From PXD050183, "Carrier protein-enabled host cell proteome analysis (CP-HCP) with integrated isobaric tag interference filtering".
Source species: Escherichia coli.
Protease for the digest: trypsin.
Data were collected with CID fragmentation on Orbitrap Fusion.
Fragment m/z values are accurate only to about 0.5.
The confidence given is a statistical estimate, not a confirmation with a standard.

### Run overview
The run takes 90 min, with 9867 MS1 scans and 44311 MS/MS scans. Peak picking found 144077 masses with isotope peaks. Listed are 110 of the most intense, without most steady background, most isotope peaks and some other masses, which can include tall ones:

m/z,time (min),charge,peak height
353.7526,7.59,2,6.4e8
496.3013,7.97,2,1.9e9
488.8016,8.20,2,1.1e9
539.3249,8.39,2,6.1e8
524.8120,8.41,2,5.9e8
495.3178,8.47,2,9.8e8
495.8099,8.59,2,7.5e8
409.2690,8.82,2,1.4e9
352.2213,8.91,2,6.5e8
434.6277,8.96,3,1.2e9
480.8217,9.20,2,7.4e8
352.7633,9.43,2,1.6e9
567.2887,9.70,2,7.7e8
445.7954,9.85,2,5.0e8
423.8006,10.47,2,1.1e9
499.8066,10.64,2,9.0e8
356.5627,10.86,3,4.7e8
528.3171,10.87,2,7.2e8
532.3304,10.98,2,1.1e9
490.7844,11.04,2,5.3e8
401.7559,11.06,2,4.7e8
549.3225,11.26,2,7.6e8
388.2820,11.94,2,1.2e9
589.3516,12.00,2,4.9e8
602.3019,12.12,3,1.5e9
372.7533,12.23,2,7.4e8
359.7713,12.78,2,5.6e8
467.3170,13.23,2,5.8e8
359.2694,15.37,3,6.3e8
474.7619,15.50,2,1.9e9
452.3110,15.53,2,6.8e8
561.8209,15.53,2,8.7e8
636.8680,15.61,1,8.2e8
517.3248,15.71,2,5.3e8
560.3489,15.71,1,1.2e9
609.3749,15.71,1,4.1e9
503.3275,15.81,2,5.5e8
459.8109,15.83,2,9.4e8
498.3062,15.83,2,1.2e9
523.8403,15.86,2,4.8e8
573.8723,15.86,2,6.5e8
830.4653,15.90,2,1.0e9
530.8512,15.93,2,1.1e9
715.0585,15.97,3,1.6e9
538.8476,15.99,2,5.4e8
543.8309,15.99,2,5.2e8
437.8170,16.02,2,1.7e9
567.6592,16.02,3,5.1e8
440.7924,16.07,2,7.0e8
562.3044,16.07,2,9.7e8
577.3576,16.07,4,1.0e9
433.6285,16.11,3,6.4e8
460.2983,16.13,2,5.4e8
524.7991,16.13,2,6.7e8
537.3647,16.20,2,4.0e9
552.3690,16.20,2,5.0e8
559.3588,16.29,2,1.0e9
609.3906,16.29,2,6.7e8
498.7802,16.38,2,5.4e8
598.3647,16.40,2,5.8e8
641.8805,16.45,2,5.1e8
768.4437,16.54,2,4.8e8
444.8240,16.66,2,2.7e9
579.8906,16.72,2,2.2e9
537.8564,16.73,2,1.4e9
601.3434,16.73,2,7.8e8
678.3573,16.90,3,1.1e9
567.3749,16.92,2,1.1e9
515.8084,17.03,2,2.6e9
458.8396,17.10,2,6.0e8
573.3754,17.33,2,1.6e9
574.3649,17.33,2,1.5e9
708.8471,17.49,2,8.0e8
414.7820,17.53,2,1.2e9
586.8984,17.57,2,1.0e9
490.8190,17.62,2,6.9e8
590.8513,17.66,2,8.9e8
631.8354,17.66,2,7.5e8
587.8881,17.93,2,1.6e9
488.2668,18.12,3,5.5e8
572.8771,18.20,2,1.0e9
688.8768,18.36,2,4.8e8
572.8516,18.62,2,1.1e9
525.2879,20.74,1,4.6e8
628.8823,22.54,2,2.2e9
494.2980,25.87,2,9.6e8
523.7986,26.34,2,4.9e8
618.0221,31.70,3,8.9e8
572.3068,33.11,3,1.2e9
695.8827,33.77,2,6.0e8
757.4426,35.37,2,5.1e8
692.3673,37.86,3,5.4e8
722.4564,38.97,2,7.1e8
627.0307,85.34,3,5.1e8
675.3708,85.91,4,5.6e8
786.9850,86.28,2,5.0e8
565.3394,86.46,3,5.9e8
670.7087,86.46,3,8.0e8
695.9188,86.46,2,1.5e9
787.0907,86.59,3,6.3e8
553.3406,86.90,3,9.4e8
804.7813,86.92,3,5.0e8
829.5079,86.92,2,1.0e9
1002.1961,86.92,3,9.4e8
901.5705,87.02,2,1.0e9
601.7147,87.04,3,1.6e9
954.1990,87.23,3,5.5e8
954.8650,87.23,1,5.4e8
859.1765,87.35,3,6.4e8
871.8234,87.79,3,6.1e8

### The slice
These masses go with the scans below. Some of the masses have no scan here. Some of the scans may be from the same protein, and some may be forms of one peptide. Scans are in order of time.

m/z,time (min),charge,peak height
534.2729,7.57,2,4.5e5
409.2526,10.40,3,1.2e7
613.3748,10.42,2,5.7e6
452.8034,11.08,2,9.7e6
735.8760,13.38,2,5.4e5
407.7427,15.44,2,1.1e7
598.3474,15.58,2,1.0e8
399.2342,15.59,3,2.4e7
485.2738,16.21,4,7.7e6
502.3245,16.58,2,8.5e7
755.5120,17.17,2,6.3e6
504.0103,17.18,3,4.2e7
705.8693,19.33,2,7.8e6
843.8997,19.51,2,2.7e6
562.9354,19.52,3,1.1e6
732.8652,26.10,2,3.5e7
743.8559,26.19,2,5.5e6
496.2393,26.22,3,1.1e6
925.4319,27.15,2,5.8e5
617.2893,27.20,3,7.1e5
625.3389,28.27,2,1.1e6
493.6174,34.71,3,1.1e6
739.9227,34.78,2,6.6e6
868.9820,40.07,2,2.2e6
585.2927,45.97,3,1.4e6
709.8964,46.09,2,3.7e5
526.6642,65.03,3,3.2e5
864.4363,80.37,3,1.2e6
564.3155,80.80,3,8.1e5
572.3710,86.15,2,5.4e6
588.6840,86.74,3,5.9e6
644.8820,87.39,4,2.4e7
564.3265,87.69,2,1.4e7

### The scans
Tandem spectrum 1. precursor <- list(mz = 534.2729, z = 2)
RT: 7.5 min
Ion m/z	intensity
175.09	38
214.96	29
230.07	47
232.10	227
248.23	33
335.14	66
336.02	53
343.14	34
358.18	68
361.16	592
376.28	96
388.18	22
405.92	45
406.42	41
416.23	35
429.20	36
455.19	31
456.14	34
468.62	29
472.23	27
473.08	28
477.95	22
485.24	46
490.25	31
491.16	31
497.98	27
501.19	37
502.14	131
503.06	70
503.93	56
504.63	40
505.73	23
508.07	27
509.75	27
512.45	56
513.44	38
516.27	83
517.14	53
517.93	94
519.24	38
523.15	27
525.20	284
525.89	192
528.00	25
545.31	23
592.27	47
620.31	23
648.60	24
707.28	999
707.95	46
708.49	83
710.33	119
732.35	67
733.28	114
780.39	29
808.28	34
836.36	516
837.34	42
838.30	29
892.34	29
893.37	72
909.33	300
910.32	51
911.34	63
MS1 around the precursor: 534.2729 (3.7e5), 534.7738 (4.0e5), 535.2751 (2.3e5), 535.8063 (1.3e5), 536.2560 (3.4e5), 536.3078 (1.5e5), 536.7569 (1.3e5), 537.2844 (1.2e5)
Fragment ions: y1 +R (175.09) | y2 +G (232.10) | y3 +E (361.16) | y6 +AYD (710.33) | b1 +[+229.1629]-Q (358.18) | b2 +A (429.20) | b3 +Y (592.27) | b4 +D (707.28) | b5 +E (836.36) | b6 +G (893.37) | y3-H2O (343.14) | parent-H2O^2 (525.20) | b5+i (837.34)
Sequence: [+229.1629]-QAYDEGR
Est. probability: 0.98
Close rivals: none found
Protein: ATP synthase gamma chain (atpG, P0ABA8)

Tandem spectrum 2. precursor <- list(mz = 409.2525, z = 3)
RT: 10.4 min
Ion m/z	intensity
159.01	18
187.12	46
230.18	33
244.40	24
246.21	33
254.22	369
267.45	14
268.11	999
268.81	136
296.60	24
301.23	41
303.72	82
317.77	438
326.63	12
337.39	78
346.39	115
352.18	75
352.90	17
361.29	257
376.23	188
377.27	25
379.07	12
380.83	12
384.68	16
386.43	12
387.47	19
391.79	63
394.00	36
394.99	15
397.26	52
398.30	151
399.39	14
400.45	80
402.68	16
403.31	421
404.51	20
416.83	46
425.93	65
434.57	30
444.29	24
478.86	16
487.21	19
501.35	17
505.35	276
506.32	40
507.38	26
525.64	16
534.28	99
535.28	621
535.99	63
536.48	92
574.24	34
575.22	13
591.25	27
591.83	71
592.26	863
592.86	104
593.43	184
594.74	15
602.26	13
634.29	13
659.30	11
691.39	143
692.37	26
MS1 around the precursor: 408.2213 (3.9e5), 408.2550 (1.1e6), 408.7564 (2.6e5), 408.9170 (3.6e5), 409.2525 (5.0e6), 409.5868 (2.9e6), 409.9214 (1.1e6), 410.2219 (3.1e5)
Fragment ions: y1 +K[+229.1629] (376.23) | y2 +E (505.35) | y3 +S (592.26) | y3^2 (296.60) | y4 +V (691.39) | y4^2 (346.39) | b1 +[+229.1629]-A (301.23) | b2 +P (398.30) | b3 +H (535.28) | b3^2 (268.11) | b4^2 +V (317.77) | b5^2 +S (361.29) | b6^2 +E (425.93) | parent-H2O^3 (403.31) | y1+i (377.27) | b2+i (399.39) | y2+i (506.32) | y4+i (692.37)
Sequence: [+229.1629]-APHVSEK[+229.1629]
Est. probability: 0.99
Close rivals: none found
Protein: Large ribosomal subunit protein uL23 (rplW, P0ADZ2)

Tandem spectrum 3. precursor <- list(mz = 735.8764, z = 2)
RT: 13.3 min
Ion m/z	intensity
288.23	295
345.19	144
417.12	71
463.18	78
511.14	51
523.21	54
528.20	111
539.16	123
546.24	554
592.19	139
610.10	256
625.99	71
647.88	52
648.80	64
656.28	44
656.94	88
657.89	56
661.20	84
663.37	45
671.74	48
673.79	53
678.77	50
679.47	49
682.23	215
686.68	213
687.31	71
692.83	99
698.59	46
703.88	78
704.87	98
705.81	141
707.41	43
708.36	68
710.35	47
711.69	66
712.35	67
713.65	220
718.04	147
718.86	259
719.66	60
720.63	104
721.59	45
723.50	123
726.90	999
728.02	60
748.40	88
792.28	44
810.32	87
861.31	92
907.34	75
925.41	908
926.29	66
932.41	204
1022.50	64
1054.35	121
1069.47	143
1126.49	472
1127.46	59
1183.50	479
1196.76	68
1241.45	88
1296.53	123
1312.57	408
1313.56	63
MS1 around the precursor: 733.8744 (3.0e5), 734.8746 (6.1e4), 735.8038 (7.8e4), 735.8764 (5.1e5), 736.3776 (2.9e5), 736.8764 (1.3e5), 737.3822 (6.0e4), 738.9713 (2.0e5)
Fragment ions: y2 +IR (288.23) | y3 +E (417.12) | y4 +E (546.24) | y5 +D (661.20) | y6 +S (748.40) | y7 +L (861.31) | y8 +A (932.41) | y9 +H (1069.47) | y10 +G (1126.49) | b1 +[+229.1629]-D (345.19) | b3 +GH (539.16) | b5 +AL (723.50) | b6 +S (810.32) | b7 +D (925.41) | b8 +E (1054.35) | b9 +E (1183.50) | b10 +I (1296.53) | b10^2 (648.80) | y4-H2O (528.20) | b6-H2O (792.28) | b7-H2O (907.34) | a3 (511.14) | b4-H2O or b9^2 (592.19) | parent-H2O^2 (726.90) | b7+i (926.29) | y10+i (1127.46)
Sequence: [+229.1629]-DGHALSDEEIR
Est. probability: 0.99
Close rivals: none found
Protein: Thymidine phosphorylase (deoA, Q8XB35)

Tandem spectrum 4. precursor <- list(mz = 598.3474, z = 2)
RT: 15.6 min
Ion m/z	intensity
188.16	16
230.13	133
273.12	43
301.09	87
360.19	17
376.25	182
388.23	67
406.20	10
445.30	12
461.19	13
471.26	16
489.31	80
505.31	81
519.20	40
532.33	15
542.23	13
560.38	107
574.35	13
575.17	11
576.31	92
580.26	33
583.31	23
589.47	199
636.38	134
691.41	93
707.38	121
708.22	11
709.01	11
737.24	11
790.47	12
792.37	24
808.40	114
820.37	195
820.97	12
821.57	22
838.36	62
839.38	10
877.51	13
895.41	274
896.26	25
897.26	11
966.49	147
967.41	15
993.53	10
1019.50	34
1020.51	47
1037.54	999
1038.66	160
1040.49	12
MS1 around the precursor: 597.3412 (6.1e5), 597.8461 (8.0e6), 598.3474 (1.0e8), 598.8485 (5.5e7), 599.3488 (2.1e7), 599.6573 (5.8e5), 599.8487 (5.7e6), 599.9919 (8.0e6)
Fragment ions: y1 +K[+229.1629] (376.25) | y2 +E (505.31) | y3 +M (636.38) | y4 +A (707.38) | y5 +T (808.40) | y6 +S (895.41) | b1 +[+229.1629]-A (301.09) | b2 +S (388.23) | b3 +T (489.31) | b4 +A (560.38) | b5 +M (691.41) | b6 +E (820.37) | a1 (273.12) | a6 (792.37) | parent-H2O^2 (589.47) | y4+i (708.22) | y6+i (896.26)
Sequence: [+229.1629]-ASTAMEK[+229.1629]
Est. probability: 0.99
Close rivals: none found
Protein: Large ribosomal subunit protein uL23 (rplW, P0ADZ2)

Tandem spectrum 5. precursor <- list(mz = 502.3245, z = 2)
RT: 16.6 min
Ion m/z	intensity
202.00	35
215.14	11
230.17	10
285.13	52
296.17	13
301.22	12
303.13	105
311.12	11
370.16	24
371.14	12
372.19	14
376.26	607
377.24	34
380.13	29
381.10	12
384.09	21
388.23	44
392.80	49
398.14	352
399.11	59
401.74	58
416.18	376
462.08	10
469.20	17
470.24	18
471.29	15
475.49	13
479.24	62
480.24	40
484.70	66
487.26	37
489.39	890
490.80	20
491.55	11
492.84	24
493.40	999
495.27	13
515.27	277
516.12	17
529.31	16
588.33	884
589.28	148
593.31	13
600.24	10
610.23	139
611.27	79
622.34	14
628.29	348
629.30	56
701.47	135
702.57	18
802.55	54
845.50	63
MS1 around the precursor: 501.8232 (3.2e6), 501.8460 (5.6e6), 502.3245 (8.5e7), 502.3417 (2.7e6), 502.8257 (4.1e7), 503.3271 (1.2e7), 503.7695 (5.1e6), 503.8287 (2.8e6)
Fragment ions: y1 +K[+229.1629] (376.26) | y2 +L (489.39) | y3 +V (588.33) | y4 +I (701.47) | y5 +T (802.55) | y5^2 (401.74) | b2 +SN (202.00) | b3 +T (303.13) | b4 +I (416.18) | b5 +V (515.27) | b6 +L (628.29) | y5-H2O^2 (392.80) | b3-H2O (285.13) | b4-H2O (398.14) | b6-H2O (610.23) | a4 (388.23) | a5 (487.26) | parent-H2O^2 (493.40) | y1+i (377.24) | b5+i (516.12) | y3+i (589.28) | b6+i (629.30) | y4+i (702.57)
Sequence: SNTIVLK[+229.1629]
Est. probability: 0.99
Close rivals: none found
Protein: Large ribosomal subunit protein uL23 (rplW, P0ADZ2)

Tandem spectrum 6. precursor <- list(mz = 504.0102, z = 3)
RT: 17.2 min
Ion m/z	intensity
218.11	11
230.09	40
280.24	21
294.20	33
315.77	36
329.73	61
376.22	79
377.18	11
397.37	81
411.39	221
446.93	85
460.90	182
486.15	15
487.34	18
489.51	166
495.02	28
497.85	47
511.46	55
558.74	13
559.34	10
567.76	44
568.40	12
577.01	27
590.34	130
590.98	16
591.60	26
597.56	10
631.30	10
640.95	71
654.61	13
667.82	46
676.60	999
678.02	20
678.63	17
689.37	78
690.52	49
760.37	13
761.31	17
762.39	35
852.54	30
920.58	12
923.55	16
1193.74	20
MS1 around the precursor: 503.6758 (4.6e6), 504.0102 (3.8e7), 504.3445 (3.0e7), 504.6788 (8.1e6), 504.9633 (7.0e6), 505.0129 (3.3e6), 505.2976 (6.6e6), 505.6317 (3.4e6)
Fragment ions: y1 +K[+229.1629] (376.22) | y2 +L (489.51) | y3 +T (590.34) | y4 +V (689.37) | y5 +Y (852.54) | y6 +A (923.55) | b1^2 +[+229.1629]-K[+229.1629] (294.20) | b2^2 +A (329.73) | b3^2 +Y (411.39) | b4 +V (920.58) | b4^2 (460.90) | b5^2 +T (511.46) | b6^2 +L (567.76) | y1+i (377.18)
Sequence: [+229.1629]-K[+229.1629]AYVTLK[+229.1629]
Est. probability: 0.99
Close rivals: none found
Protein: Large ribosomal subunit protein uL23 (rplW, P0ADZ2)

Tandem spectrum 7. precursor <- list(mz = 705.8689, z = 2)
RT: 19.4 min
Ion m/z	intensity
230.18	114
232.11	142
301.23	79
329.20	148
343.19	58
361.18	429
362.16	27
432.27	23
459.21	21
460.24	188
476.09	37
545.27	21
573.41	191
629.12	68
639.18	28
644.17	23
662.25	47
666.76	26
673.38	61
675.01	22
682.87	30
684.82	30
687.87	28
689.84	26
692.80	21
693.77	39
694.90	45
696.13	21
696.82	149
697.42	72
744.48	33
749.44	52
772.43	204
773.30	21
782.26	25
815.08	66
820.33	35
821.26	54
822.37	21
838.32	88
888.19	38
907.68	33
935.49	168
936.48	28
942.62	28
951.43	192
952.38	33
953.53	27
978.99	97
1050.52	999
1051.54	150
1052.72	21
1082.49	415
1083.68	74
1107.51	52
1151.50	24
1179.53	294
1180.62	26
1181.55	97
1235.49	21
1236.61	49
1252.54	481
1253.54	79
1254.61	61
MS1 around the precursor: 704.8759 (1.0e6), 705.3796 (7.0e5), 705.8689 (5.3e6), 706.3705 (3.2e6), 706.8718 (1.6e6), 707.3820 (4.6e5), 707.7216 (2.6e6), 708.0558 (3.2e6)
Against scan 1, the neutral mass is about 343.19 Da heavier. The peaks in common include that scan's y2 and y3. Moved by the same mass: that scan's b2 to 772.43 (b5 here), b3 to 935.49 (b6 here), b4 to 1050.52 (b7 here), b5 to 1179.53 (b8 here), b6 to 1236.61 (b9 here).
Fragment ions: y2 +GR (232.11) | y3 +E (361.18) | y4 +D (476.09) | y5 +Y (639.18) | y7 +QA (838.32) | y8 +L (951.43) | y9 +M (1082.49) | b1 +[+229.1629]-V (329.20) | b2 +M (460.24) | b3 +L (573.41) | b5 +QA (772.43) | b6 +Y (935.49) | b7 +D (1050.52) | b8 +E (1179.53) | b9 +G (1236.61) | y3-H2O (343.19) | y4-NH3 (459.21) | y7-H2O (820.33) | y7-NH3 (821.26) | a1 (301.23) | a2 (432.27) | a3 (545.27) | a4 (673.38) | a5 (744.48) | parent-H2O^2 (696.82) | y3+i (362.16) | b5+i (773.30) | y7-NH3+i (822.37) | b6+i (936.48) | y8+i (952.38) | b7+i (1051.54) | y9+i (1083.68) | b8+i (1180.62)
Sequence: [+229.1629]-VMLQAYDEGR
Est. probability: 0.99
Close rivals: none found
Protein: ATP synthase gamma chain (atpG, P0ABA8)

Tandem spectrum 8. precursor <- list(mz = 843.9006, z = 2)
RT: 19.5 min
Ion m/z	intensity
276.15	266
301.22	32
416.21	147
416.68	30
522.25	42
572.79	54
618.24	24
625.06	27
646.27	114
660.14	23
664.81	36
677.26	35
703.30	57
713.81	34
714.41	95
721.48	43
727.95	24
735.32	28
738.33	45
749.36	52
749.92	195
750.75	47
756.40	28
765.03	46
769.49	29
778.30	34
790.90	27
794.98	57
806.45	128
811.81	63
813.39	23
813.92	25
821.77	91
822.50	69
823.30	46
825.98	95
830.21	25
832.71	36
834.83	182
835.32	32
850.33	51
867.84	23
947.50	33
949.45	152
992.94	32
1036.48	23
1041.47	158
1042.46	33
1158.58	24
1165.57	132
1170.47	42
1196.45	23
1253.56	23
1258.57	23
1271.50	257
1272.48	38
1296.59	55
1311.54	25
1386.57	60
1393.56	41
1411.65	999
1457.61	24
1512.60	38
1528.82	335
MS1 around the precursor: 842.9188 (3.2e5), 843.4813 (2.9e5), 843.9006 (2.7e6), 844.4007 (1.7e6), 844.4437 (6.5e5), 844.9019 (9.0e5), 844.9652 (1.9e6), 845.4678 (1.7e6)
Fragment ions: y2 +TR (276.15) | y4 +MD (522.25) | y6 +SE (738.33) | y9 +GFV (1041.47) | y10 +E (1170.47) | y11 +T (1271.50) | y12 +D (1386.57) | b1 +[+229.1629]-A (301.22) | b2 +D (416.21) | b4 +TE (646.27) | b5 +G (703.30) | b6 +F (850.33) | b7 +V (949.45) | b8 +S (1036.48) | b9 +E (1165.57) | b10 +M (1296.59) | b11 +D (1411.65) | b12 +T (1512.60) | y11-H2O (1253.56) | b11-H2O (1393.56) | a4 (618.24) | parent-H2O^2 (834.83) | y9+i (1042.46) | y11+i (1272.48)
Sequence: [+229.1629]-ADTEGFVSEMDTR
Est. probability: 0.99
Close rivals: none found
Protein: Thymidine phosphorylase (deoA, Q8XB35)

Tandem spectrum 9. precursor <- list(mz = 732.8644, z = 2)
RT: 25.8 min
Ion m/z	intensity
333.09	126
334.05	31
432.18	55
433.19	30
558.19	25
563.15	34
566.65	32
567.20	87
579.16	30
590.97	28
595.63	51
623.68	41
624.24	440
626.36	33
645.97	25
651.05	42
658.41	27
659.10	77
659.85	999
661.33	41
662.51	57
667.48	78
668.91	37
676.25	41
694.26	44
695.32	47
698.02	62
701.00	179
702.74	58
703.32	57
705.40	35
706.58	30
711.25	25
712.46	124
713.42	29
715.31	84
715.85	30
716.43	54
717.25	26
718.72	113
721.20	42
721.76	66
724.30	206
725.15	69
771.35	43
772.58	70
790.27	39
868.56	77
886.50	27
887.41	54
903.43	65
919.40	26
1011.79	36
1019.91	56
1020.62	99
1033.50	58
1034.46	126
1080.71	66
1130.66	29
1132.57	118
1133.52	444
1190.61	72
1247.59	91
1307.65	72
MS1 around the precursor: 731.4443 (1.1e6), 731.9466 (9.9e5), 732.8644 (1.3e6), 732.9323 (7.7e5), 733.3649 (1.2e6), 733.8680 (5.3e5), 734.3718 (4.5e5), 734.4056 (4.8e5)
Fragment ions: y4 (333.09) | y5 +V (432.18) | y6 +F (579.16) | y7 +D (694.26) | b4 (658.41) | b5 +L (771.35) | b6 +D (886.50) | b7 +F (1033.50) | b8 +V (1132.57) | y7-H2O (676.25) | y9-H2O (903.43) | b6-H2O (868.56)
Sequence: [+229.1629]-EGQNLDFVGGAE
Est. probability: 0.90
Close rivals: none found
Protein: Large ribosomal subunit protein uL23 (rplW, P0ADZ2)

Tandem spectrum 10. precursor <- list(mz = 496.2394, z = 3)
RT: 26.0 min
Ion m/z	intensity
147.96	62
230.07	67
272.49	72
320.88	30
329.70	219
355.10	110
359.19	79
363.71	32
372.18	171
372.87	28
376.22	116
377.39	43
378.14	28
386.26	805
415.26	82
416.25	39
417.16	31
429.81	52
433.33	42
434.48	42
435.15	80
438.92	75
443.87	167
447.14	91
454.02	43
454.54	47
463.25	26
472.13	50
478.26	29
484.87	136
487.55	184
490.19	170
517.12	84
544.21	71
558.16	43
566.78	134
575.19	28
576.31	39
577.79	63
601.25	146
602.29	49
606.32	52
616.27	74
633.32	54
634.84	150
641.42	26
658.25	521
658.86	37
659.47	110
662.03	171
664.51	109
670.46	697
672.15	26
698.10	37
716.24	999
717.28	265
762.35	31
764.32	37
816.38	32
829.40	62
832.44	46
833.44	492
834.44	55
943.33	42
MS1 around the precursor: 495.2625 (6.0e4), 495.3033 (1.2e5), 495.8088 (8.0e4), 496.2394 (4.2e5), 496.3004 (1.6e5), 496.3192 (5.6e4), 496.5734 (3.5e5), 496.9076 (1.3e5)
Compared with scan 9, the neutral mass is about 21.98 Da heavier. The peaks in common include that scan's b4. Shifted by that mass: scan 9's y4 to 355.10, y6 to 601.25, y7 to 716.24.
Fragment ions: y4 (355.10) | y6 +FV (601.25) | y7 +D (716.24) | y8 +L (829.40) | y9 +N (943.33) | b1 +[+229.1629]-E (359.19) | b3 +GQ (544.21) | b4 +N (658.25) | b4^2 (329.70) | b5^2 +L (386.26) | b6^2 +D (443.87) | b7^2 +F (517.12) | b8^2 +V (566.78) | b6-H2O^2 or b6-NH3^2 (435.15) | parent-H2O^3 (490.19) | y6+i (602.29) | y7+i (717.28)
Sequence: [+229.1629]-EGQNLDFVGGAE, carrying a sodium ion in place of a proton (+21.982 Da) at an undetermined site
Est. probability: 0.90
Close rivals: none found
Protein: Large ribosomal subunit protein uL23 (rplW, P0ADZ2)

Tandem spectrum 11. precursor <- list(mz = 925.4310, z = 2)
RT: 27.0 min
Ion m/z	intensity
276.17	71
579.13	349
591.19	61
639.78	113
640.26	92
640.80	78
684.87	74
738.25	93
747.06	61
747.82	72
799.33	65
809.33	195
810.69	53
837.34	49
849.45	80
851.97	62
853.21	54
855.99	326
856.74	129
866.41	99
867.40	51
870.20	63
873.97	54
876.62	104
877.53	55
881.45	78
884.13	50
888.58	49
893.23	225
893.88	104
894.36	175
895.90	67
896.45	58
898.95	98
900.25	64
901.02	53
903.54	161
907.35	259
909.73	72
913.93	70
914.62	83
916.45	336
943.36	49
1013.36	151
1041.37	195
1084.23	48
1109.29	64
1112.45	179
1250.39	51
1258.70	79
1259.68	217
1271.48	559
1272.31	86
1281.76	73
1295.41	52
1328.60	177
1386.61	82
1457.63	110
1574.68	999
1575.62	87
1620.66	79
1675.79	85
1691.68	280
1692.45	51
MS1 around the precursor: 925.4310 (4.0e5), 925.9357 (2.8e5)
Compared with scan 8, this peptide measures about 163.06 Da heavier. Recurring here: that scan's y2, y6, y9, y11 and y12. Moved by the same mass: that scan's b2 to 579.13 (b3 here), b4 to 809.33 (b5 here), b5 to 866.41 (b6 here), b6 to 1013.36 (b7 here), b7 to 1112.45 (b8 here).
Fragment ions: y2 +TR (276.17) | y6 (738.25) | y7 +V (837.34) | y9 +GF (1041.37) | y11 +TE (1271.48) | y12 +D (1386.61) | y13 +A (1457.63) | b3 +[+229.1629]-YAD (579.13) | b5 +TE (809.33) | b6 +G (866.41) | b7 +F (1013.36) | b8 +V (1112.45) | b10 +SE (1328.60) | b12 +MD (1574.68) | b13 +T (1675.79) | y12-H2O^2 (684.87) | parent-H2O^2 (916.45) | b6+i (867.40) | y11+i (1272.31) | b12+i (1575.62)
Sequence: [+229.1629]-YADTEGFVSEMDTR
Est. probability: 0.99
Close rivals: none found
Protein: Thymidine phosphorylase (deoA, Q8XB35)

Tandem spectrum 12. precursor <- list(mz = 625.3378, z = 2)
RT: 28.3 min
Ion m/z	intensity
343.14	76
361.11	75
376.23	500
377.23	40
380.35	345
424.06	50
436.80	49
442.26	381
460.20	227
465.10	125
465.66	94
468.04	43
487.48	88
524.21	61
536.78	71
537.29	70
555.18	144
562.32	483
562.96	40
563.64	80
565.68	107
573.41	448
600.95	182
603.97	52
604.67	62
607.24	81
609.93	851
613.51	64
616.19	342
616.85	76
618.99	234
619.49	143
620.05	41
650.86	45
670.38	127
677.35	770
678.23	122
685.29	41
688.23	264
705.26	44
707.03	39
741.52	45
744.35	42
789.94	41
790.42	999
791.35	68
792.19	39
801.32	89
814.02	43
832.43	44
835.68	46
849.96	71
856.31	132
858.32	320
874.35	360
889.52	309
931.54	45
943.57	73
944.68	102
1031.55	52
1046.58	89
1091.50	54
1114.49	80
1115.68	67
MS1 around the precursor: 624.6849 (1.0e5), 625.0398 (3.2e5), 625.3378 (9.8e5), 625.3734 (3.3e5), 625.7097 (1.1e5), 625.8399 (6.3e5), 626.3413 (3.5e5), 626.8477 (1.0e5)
Fragment ions: y1 +K[+229.1629] (376.23) | y2 +W (562.32) | y3 +D (677.35) | y4 +L (790.42) | y5 +V (889.52) | b4 (361.11) | b5 +V (460.20) | b7 +LD (688.23) | b8 +W (874.35) | b4-H2O (343.14) | b5-H2O (442.26) | b6-H2O (555.18) | b8-H2O (856.31) | parent-H2O^2 (616.19) | y1+i (377.23) | y3+i (678.23) | y4+i (791.35)
Sequence: DSGTVLDWK[+229.1629]
Est. probability: 0.99
Close rivals: none found
Protein: Thymidine phosphorylase (deoA, Q8XB35)

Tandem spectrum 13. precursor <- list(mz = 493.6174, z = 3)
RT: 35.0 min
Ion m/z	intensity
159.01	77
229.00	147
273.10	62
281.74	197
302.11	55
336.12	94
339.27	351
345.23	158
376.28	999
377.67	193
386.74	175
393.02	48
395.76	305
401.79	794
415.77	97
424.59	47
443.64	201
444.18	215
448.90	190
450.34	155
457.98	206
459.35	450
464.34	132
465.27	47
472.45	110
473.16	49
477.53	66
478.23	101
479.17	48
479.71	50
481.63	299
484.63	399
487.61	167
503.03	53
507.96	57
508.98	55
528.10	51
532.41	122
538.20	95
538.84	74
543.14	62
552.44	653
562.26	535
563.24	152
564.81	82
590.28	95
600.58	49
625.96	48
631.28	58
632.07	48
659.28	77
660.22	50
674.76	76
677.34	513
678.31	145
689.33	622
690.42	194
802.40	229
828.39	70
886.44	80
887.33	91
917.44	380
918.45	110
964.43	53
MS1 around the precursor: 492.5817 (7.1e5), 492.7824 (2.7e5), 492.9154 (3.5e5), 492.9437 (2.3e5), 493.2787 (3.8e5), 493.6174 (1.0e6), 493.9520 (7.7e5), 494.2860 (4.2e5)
Relative to scan 12, this peptide measures about 229.17 Da heavier. Shared peaks include scan 12's y1, y2 and y3. Moved by the same mass: that scan's b4 to 590.28, b5 to 689.33, b7 to 917.44.
Fragment ions: y1 +K[+229.1629] (376.28) | y2 +W (562.26) | y2^2 (281.74) | y3 +D (677.34) | y3^2 (339.27) | y4^2 +L (395.76) | b4 (590.28) | b5 +V (689.33) | b6 +L (802.40) | b6^2 (401.79) | b7 +D (917.44) | b7^2 (459.35) | b8^2 +W (552.44) | y3-H2O (659.28) | y4-H2O^2 (386.74) | b5-H2O^2 (336.12) | b7-H2O^2 (450.34) | b1 or b5^2 (345.23) | parent-H2O^3 (487.61) | Imm-W (159.01) | y2+i (563.24) | y3+i (678.31) | b5+i (690.42) | b7+i (918.45)
Sequence: [+229.1629]-DSGTVLDWK[+229.1629]
Est. probability: 0.99
Close rivals: none found
Protein: Thymidine phosphorylase (deoA, Q8XB35)

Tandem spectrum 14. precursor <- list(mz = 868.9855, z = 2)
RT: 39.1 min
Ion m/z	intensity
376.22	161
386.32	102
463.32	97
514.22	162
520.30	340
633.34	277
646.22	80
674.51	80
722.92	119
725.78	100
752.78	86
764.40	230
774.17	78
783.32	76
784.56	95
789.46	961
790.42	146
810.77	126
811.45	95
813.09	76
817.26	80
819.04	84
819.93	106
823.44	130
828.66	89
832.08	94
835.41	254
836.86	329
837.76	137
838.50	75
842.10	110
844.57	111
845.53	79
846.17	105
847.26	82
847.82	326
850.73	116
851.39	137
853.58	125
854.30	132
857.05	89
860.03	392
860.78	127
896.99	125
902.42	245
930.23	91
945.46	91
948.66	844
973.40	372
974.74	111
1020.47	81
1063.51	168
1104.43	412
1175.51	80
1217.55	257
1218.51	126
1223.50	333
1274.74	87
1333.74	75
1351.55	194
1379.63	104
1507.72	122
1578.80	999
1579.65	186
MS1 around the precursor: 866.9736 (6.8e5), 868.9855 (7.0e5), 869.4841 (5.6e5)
Fragment ions: y1 +K[+229.1629] (376.22) | y2 +S (463.32) | y3 +G (520.30) | y4 +I (633.34) | y5 +M (764.40) | y6 +A (835.41) | y7 +L (948.66) | y8 +D (1063.51) | y9 +C[+57.0215] (1223.50) | y10 +Q (1351.55) | y11^2 +V (725.78) | b2 +[+229.1629]-GV (386.32) | b3 +Q (514.22) | b5 +C[+57.0215]D (789.46) | b6 +L (902.42) | b7 +A (973.40) | b8 +M (1104.43) | b9 +I (1217.55) | a4 (646.22) | a7 (945.46) | parent-H2O^2 (860.03) | b5+i (790.42) | b9+i (1218.51)
Sequence: [+229.1629]-GVQC[+57.0215]DLAMIGSK[+229.1629]
Est. probability: 0.99
Close rivals: none found
Protein: ATP synthase gamma chain (atpG, P0ABA8)

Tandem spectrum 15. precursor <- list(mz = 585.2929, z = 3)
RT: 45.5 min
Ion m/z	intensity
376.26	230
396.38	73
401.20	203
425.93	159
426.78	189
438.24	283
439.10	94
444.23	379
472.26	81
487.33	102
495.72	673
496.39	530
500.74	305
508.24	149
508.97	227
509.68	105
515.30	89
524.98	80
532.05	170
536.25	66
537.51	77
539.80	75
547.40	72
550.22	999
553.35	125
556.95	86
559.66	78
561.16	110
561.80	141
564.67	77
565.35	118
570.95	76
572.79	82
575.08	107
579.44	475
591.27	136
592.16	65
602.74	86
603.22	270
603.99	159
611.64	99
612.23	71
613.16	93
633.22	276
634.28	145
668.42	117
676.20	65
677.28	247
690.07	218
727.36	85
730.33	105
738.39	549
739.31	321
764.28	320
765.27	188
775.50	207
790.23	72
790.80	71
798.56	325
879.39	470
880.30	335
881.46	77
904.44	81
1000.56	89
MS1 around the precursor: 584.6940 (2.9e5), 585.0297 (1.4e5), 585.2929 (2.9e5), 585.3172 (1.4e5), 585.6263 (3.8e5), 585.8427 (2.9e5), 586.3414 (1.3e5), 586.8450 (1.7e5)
Fragment ions: y3 +PER (401.20) | y5 +TM (633.22) | y6 +M (764.28) | y7 +D (879.39) | y8^2 +H (508.97) | b2 +[+229.1629]-TI (444.23) | b3 +F (591.27) | b4 +F (738.39) | b5^2 +H (438.24) | b6^2 +D (495.72) | b7^2 +M (561.16) | b8^2 +T (612.23) | b9^2 +M (677.28) | b11^2 +PE (790.23) | b8-H2O^2 (602.74) | b9-H2O^2 (668.42) | parent-H2O^3 (579.44) | b3+i (592.16) | y5+i (634.28) | b4+i (739.31) | y6+i (765.27) | y7+i (880.30)
Sequence: [+229.1629]-TIFFHDMTMPER
Est. probability: 0.99
Close rivals: none found
Protein: Thymidine phosphorylase (deoA, Q8XB35)

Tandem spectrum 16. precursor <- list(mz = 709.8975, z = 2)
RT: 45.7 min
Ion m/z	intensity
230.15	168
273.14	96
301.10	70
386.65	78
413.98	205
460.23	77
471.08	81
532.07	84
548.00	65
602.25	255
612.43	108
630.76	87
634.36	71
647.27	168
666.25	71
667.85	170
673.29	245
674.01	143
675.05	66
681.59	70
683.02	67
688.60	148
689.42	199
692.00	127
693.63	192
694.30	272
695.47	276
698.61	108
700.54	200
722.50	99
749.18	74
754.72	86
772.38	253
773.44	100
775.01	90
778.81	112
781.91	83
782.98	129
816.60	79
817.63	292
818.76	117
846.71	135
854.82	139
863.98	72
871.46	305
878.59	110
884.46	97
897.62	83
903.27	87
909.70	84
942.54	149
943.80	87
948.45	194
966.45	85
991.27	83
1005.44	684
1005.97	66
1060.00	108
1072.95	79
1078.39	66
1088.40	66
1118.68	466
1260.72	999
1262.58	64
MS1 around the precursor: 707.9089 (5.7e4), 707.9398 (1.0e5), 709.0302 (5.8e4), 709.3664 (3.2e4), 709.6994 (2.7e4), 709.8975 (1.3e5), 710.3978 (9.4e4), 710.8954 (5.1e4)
Fragment ions: y7 (647.27) | y10 +MAV (948.45) | y11 +G (1005.44) | y12 +L (1118.68) | b1 +[+229.1629]-A (301.10) | b4 +LGM (602.25) | b5 +A (673.29) | b6 +V (772.38) | b7 +V (871.46) | b8 +A (942.54) | y5-NH3 (460.23) | a1 (273.14) | b6+i (773.44)
Sequence: [+229.1629]-ALGMAVVAMGGGR
Est. probability: 0.99
Close rivals: none found
Protein: Thymidine phosphorylase (deoA, Q8XB35)

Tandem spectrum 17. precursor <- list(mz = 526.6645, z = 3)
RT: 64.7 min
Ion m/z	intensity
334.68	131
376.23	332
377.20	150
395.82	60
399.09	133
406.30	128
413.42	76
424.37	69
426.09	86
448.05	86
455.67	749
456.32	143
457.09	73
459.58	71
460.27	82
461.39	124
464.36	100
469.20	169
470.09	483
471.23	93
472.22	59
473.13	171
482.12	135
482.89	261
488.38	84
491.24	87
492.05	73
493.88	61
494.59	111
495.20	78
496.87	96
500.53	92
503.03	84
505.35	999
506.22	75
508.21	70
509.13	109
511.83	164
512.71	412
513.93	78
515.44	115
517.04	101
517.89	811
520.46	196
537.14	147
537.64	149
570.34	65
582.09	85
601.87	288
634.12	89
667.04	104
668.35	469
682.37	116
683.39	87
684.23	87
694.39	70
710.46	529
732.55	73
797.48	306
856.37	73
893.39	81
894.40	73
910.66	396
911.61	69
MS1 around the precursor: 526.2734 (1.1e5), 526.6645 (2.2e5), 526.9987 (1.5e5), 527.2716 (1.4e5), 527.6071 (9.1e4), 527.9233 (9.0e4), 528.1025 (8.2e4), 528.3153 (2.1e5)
Fragment ions: y1 +K[+229.1629] (376.23) | y2 +E (505.35) | y3 +Y (668.35) | y3^2 (334.68) | b3 +[+229.1629]-QIV (570.34) | b5 +LN (797.48) | b6 +L (910.66) | b6^2 (455.67) | b8^2 or y8-H2O^2 (601.87) | y2+i (506.22) | b6+i (911.61)
Sequence: [+229.1629]-QIVLNLYEK[+229.1629]
Est. probability: 0.99
Close rivals: none found
Protein: Uncharacterized protein YheO (yheO, P64624)

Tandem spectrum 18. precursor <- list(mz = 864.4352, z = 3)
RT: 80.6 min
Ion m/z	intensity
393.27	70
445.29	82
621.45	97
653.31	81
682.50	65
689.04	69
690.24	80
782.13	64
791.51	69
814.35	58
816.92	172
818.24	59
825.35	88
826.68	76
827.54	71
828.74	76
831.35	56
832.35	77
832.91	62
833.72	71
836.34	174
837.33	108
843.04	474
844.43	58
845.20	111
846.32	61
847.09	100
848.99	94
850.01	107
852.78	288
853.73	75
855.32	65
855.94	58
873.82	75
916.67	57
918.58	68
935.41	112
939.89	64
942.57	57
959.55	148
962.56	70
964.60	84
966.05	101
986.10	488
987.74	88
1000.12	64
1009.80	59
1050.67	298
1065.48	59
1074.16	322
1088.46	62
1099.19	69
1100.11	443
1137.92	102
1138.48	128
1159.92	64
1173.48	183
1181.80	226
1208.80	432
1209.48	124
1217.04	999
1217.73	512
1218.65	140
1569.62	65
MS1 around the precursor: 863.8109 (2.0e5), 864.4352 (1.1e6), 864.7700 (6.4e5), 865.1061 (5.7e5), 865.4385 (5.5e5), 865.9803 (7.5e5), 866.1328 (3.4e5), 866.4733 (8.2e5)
Fragment ions: y4 (445.29) | y8 (845.20) | y9 +N (959.55) | y15^2 (828.74) | y18^2 +SQV (986.10) | y19^2 +E (1050.67) | y20^2 +V (1100.11) | b1 +[+229.1629]-Y (393.27) | b3 +VE (621.45) | b5 +SQ (836.34) | b6 +V (935.41) | b12^2 (816.92) | b13^2 +N (873.82) | b15^2 +LA (966.05) | b17^2 +SE (1074.16) | b18^2 +Q (1138.48) | b19^2 +A (1173.48) | b20^2 +A (1208.80) | b4-H2O (690.24) | b5+i (837.33) | y8+i (846.32)
Sequence: [+229.1629]-YVESQVYQGVVENLASEQAAR + a sodium ion in place of a proton (+21.982 Da) (site open)
Est. probability: 0.90
Close rivals: none found
Protein: ATP synthase gamma chain (atpG, P0ABA8)

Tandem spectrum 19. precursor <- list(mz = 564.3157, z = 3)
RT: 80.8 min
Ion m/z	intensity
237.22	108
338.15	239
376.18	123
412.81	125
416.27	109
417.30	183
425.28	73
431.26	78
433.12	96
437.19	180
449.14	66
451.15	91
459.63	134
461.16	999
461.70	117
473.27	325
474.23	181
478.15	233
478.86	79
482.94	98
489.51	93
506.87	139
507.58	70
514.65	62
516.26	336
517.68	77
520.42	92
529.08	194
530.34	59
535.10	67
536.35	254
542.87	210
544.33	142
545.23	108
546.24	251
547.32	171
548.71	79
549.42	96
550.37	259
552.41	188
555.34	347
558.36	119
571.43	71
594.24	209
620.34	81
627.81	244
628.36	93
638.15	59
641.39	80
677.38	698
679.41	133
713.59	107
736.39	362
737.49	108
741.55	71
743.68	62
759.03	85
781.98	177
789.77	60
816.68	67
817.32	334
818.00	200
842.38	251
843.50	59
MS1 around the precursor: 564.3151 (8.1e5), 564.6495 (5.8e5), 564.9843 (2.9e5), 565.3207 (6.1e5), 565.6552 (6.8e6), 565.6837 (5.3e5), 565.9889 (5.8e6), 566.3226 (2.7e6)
Fragment ions: y2 +YR (338.15) | y3 +V (437.19) | y4 +L (550.37) | y5 +E (679.41) | y6 +G (736.39) | y7^2 +L (425.28) | b6 (842.38) | b7^2 +L (478.15) | b8^2 +G (506.87) | b9^2 +E (571.43) | b10^2 +L (627.81) | b11^2 +V (677.38) | b12^2 +Y (759.03) | b6-H2O^2 (412.81) | parent-H2O^3 (558.36) | y6+i (737.49) | b6+i (843.50)
Sequence: [+229.1629]-GLEPSELGELVYR
Est. probability: 0.99
Close rivals: none found
Protein: Transcriptional activator protein NhaR (nhaR, P0A9G2)

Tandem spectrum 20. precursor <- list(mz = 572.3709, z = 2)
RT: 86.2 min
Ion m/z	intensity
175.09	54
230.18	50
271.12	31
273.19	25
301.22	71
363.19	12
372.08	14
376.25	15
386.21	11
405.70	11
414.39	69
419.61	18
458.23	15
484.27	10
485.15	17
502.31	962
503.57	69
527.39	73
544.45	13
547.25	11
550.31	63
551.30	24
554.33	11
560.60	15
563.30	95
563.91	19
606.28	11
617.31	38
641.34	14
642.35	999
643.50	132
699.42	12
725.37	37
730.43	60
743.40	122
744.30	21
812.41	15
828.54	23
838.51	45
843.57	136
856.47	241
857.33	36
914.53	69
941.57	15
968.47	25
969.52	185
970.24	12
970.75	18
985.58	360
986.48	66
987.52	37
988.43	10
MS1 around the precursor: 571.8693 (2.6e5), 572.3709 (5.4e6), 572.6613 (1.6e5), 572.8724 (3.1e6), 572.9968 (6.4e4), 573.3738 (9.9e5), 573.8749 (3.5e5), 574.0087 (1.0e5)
Fragment ions: y1 +R (175.09) | y4 +TLL (502.31) | y5 +D (617.31) | y6 +L (730.43) | y7 +L (843.57) | b1 +[+229.1629]-A (301.22) | b2 +L (414.39) | b3 +L (527.39) | b4 +D (642.35) | b5 +T (743.40) | b6 +L (856.47) | b7 +L (969.52) | y2-NH3 (271.12) | b5-H2O (725.37) | b6-H2O (838.51) | a1 (273.19) | a6 (828.54) | parent-H2O^2 (563.30) | b4+i (643.50) | b5+i (744.30) | b6+i (857.33)
Sequence: [+229.1629]-ALLDTLLR
Est. probability: 0.99
Close rivals: none found
Protein: ATP synthase gamma chain (atpG, P0ABA8)

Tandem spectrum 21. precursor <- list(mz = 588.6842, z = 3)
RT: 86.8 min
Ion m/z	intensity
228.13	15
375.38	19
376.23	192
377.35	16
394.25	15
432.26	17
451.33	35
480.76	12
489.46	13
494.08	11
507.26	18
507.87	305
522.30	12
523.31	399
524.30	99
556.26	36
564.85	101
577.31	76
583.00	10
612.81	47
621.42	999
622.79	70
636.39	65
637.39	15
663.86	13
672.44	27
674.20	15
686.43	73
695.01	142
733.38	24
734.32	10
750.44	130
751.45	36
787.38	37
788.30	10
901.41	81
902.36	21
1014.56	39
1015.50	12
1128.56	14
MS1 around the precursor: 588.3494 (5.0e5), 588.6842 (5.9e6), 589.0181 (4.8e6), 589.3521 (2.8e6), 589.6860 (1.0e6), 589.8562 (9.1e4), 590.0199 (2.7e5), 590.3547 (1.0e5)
Fragment ions: y1 +K[+229.1629] (376.23) | y2 +F (523.31) | y3 +L (636.39) | y4 +N (750.44) | b6 (787.38) | b7 +N (901.41) | b7^2 (451.33) | b8 +I (1014.56) | b8^2 (507.87) | b9 +N (1128.56) | b9^2 (564.85) | b10^2 +L (621.42) | b11^2 +F (695.01) | y4-NH3 (733.38) | y1+i (377.35) | y2+i (524.30) | y3+i (637.39) | y4-NH3+i (734.32) | y4+i (751.45) | b6+i (788.30) | b7+i (902.36) | b8+i (1015.50)
Sequence: [+229.1629]-GLC[+57.0215]GGLNINLFK[+229.1629]
Est. probability: 0.99
Close rivals: none found
Protein: ATP synthase gamma chain (atpG, P0ABA8)

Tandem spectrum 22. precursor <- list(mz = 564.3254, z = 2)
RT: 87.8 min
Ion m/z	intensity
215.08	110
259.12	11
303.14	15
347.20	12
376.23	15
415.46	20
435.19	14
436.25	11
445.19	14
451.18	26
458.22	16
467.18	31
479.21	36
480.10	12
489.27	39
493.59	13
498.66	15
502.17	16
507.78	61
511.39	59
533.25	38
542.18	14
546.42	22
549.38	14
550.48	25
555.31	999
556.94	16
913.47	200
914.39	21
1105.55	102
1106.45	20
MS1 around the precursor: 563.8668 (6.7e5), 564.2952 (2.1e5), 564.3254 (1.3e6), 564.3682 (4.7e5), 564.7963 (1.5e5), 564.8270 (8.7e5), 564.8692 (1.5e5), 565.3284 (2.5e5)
Fragment ions: nothing assigned
Sequence: not identified

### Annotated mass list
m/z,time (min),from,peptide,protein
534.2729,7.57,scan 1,[+229.1629]-QAYDEGR,atpG
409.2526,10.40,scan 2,[+229.1629]-APHVSEK[+229.1629],rplW
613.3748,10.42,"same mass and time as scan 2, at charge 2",[+229.1629]-APHVSEK[+229.1629],rplW
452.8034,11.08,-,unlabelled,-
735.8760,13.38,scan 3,[+229.1629]-DGHALSDEEIR,deoA
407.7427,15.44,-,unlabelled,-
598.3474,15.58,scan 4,[+229.1629]-ASTAMEK[+229.1629],rplW
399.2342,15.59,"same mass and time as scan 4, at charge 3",[+229.1629]-ASTAMEK[+229.1629],rplW
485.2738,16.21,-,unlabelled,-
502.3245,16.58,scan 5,SNTIVLK[+229.1629],rplW
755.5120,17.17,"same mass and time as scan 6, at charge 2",[+229.1629]-K[+229.1629]AYVTLK[+229.1629],rplW
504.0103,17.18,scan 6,[+229.1629]-K[+229.1629]AYVTLK[+229.1629],rplW
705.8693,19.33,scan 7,[+229.1629]-VMLQAYDEGR,atpG
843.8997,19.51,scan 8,[+229.1629]-ADTEGFVSEMDTR,deoA
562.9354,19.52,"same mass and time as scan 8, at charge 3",[+229.1629]-ADTEGFVSEMDTR,deoA
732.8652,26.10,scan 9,[+229.1629]-EGQNLDFVGGAE,rplW
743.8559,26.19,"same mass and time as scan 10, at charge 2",[+229.1629]-EGQNLDFVGGAE + a sodium ion in place of a proton (+21.982 Da) (site open),rplW
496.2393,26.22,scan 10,[+229.1629]-EGQNLDFVGGAE + a sodium ion in place of a proton (+21.982 Da) (site open),rplW
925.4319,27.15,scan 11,[+229.1629]-YADTEGFVSEMDTR,deoA
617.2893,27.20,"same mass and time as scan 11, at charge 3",[+229.1629]-YADTEGFVSEMDTR,deoA
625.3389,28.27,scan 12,DSGTVLDWK[+229.1629],deoA
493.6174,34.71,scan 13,[+229.1629]-DSGTVLDWK[+229.1629],deoA
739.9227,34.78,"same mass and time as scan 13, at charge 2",[+229.1629]-DSGTVLDWK[+229.1629],deoA
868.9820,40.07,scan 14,[+229.1629]-GVQC[+57.0215]DLAMIGSK[+229.1629],atpG
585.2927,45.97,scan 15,[+229.1629]-TIFFHDMTMPER,deoA
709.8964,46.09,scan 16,[+229.1629]-ALGMAVVAMGGGR,deoA
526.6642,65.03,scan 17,[+229.1629]-QIVLNLYEK[+229.1629],yheO
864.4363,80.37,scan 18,[+229.1629]-YVESQVYQGVVENLASEQAAR with a sodium ion in place of a proton (+21.982 Da); the site is not settled,atpG
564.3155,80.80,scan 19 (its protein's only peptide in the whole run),[+229.1629]-GLEPSELGELVYR,nhaR (rests on one peptide)
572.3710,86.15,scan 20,[+229.1629]-ALLDTLLR,atpG
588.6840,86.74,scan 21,[+229.1629]-GLC[+57.0215]GGLNINLFK[+229.1629],atpG
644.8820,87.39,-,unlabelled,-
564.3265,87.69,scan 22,unlabelled,-

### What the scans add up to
- Scans 1, 7, 14, 18, 20 and 21: 6 peptides of ATP synthase gamma chain (atpG, P0ABA8). These scans cover residues 86-97, 110-121, 155-164, 214-221 and 223-243 of its 287 residues.
- Scans 2, 4, 5, 6, 9 and 10: 5 peptides of Large ribosomal subunit protein uL23 (rplW, P0ADZ2). These scans cover residues 13-33 and 82-100 of its 100 residues.
- Scans 3, 8, 11, 12, 13, 15 and 16: 6 peptides of Thymidine phosphorylase (deoA, Q8XB35). These scans cover residues 13-23, 45-56, 65-73 and 344-370 of its 440 residues.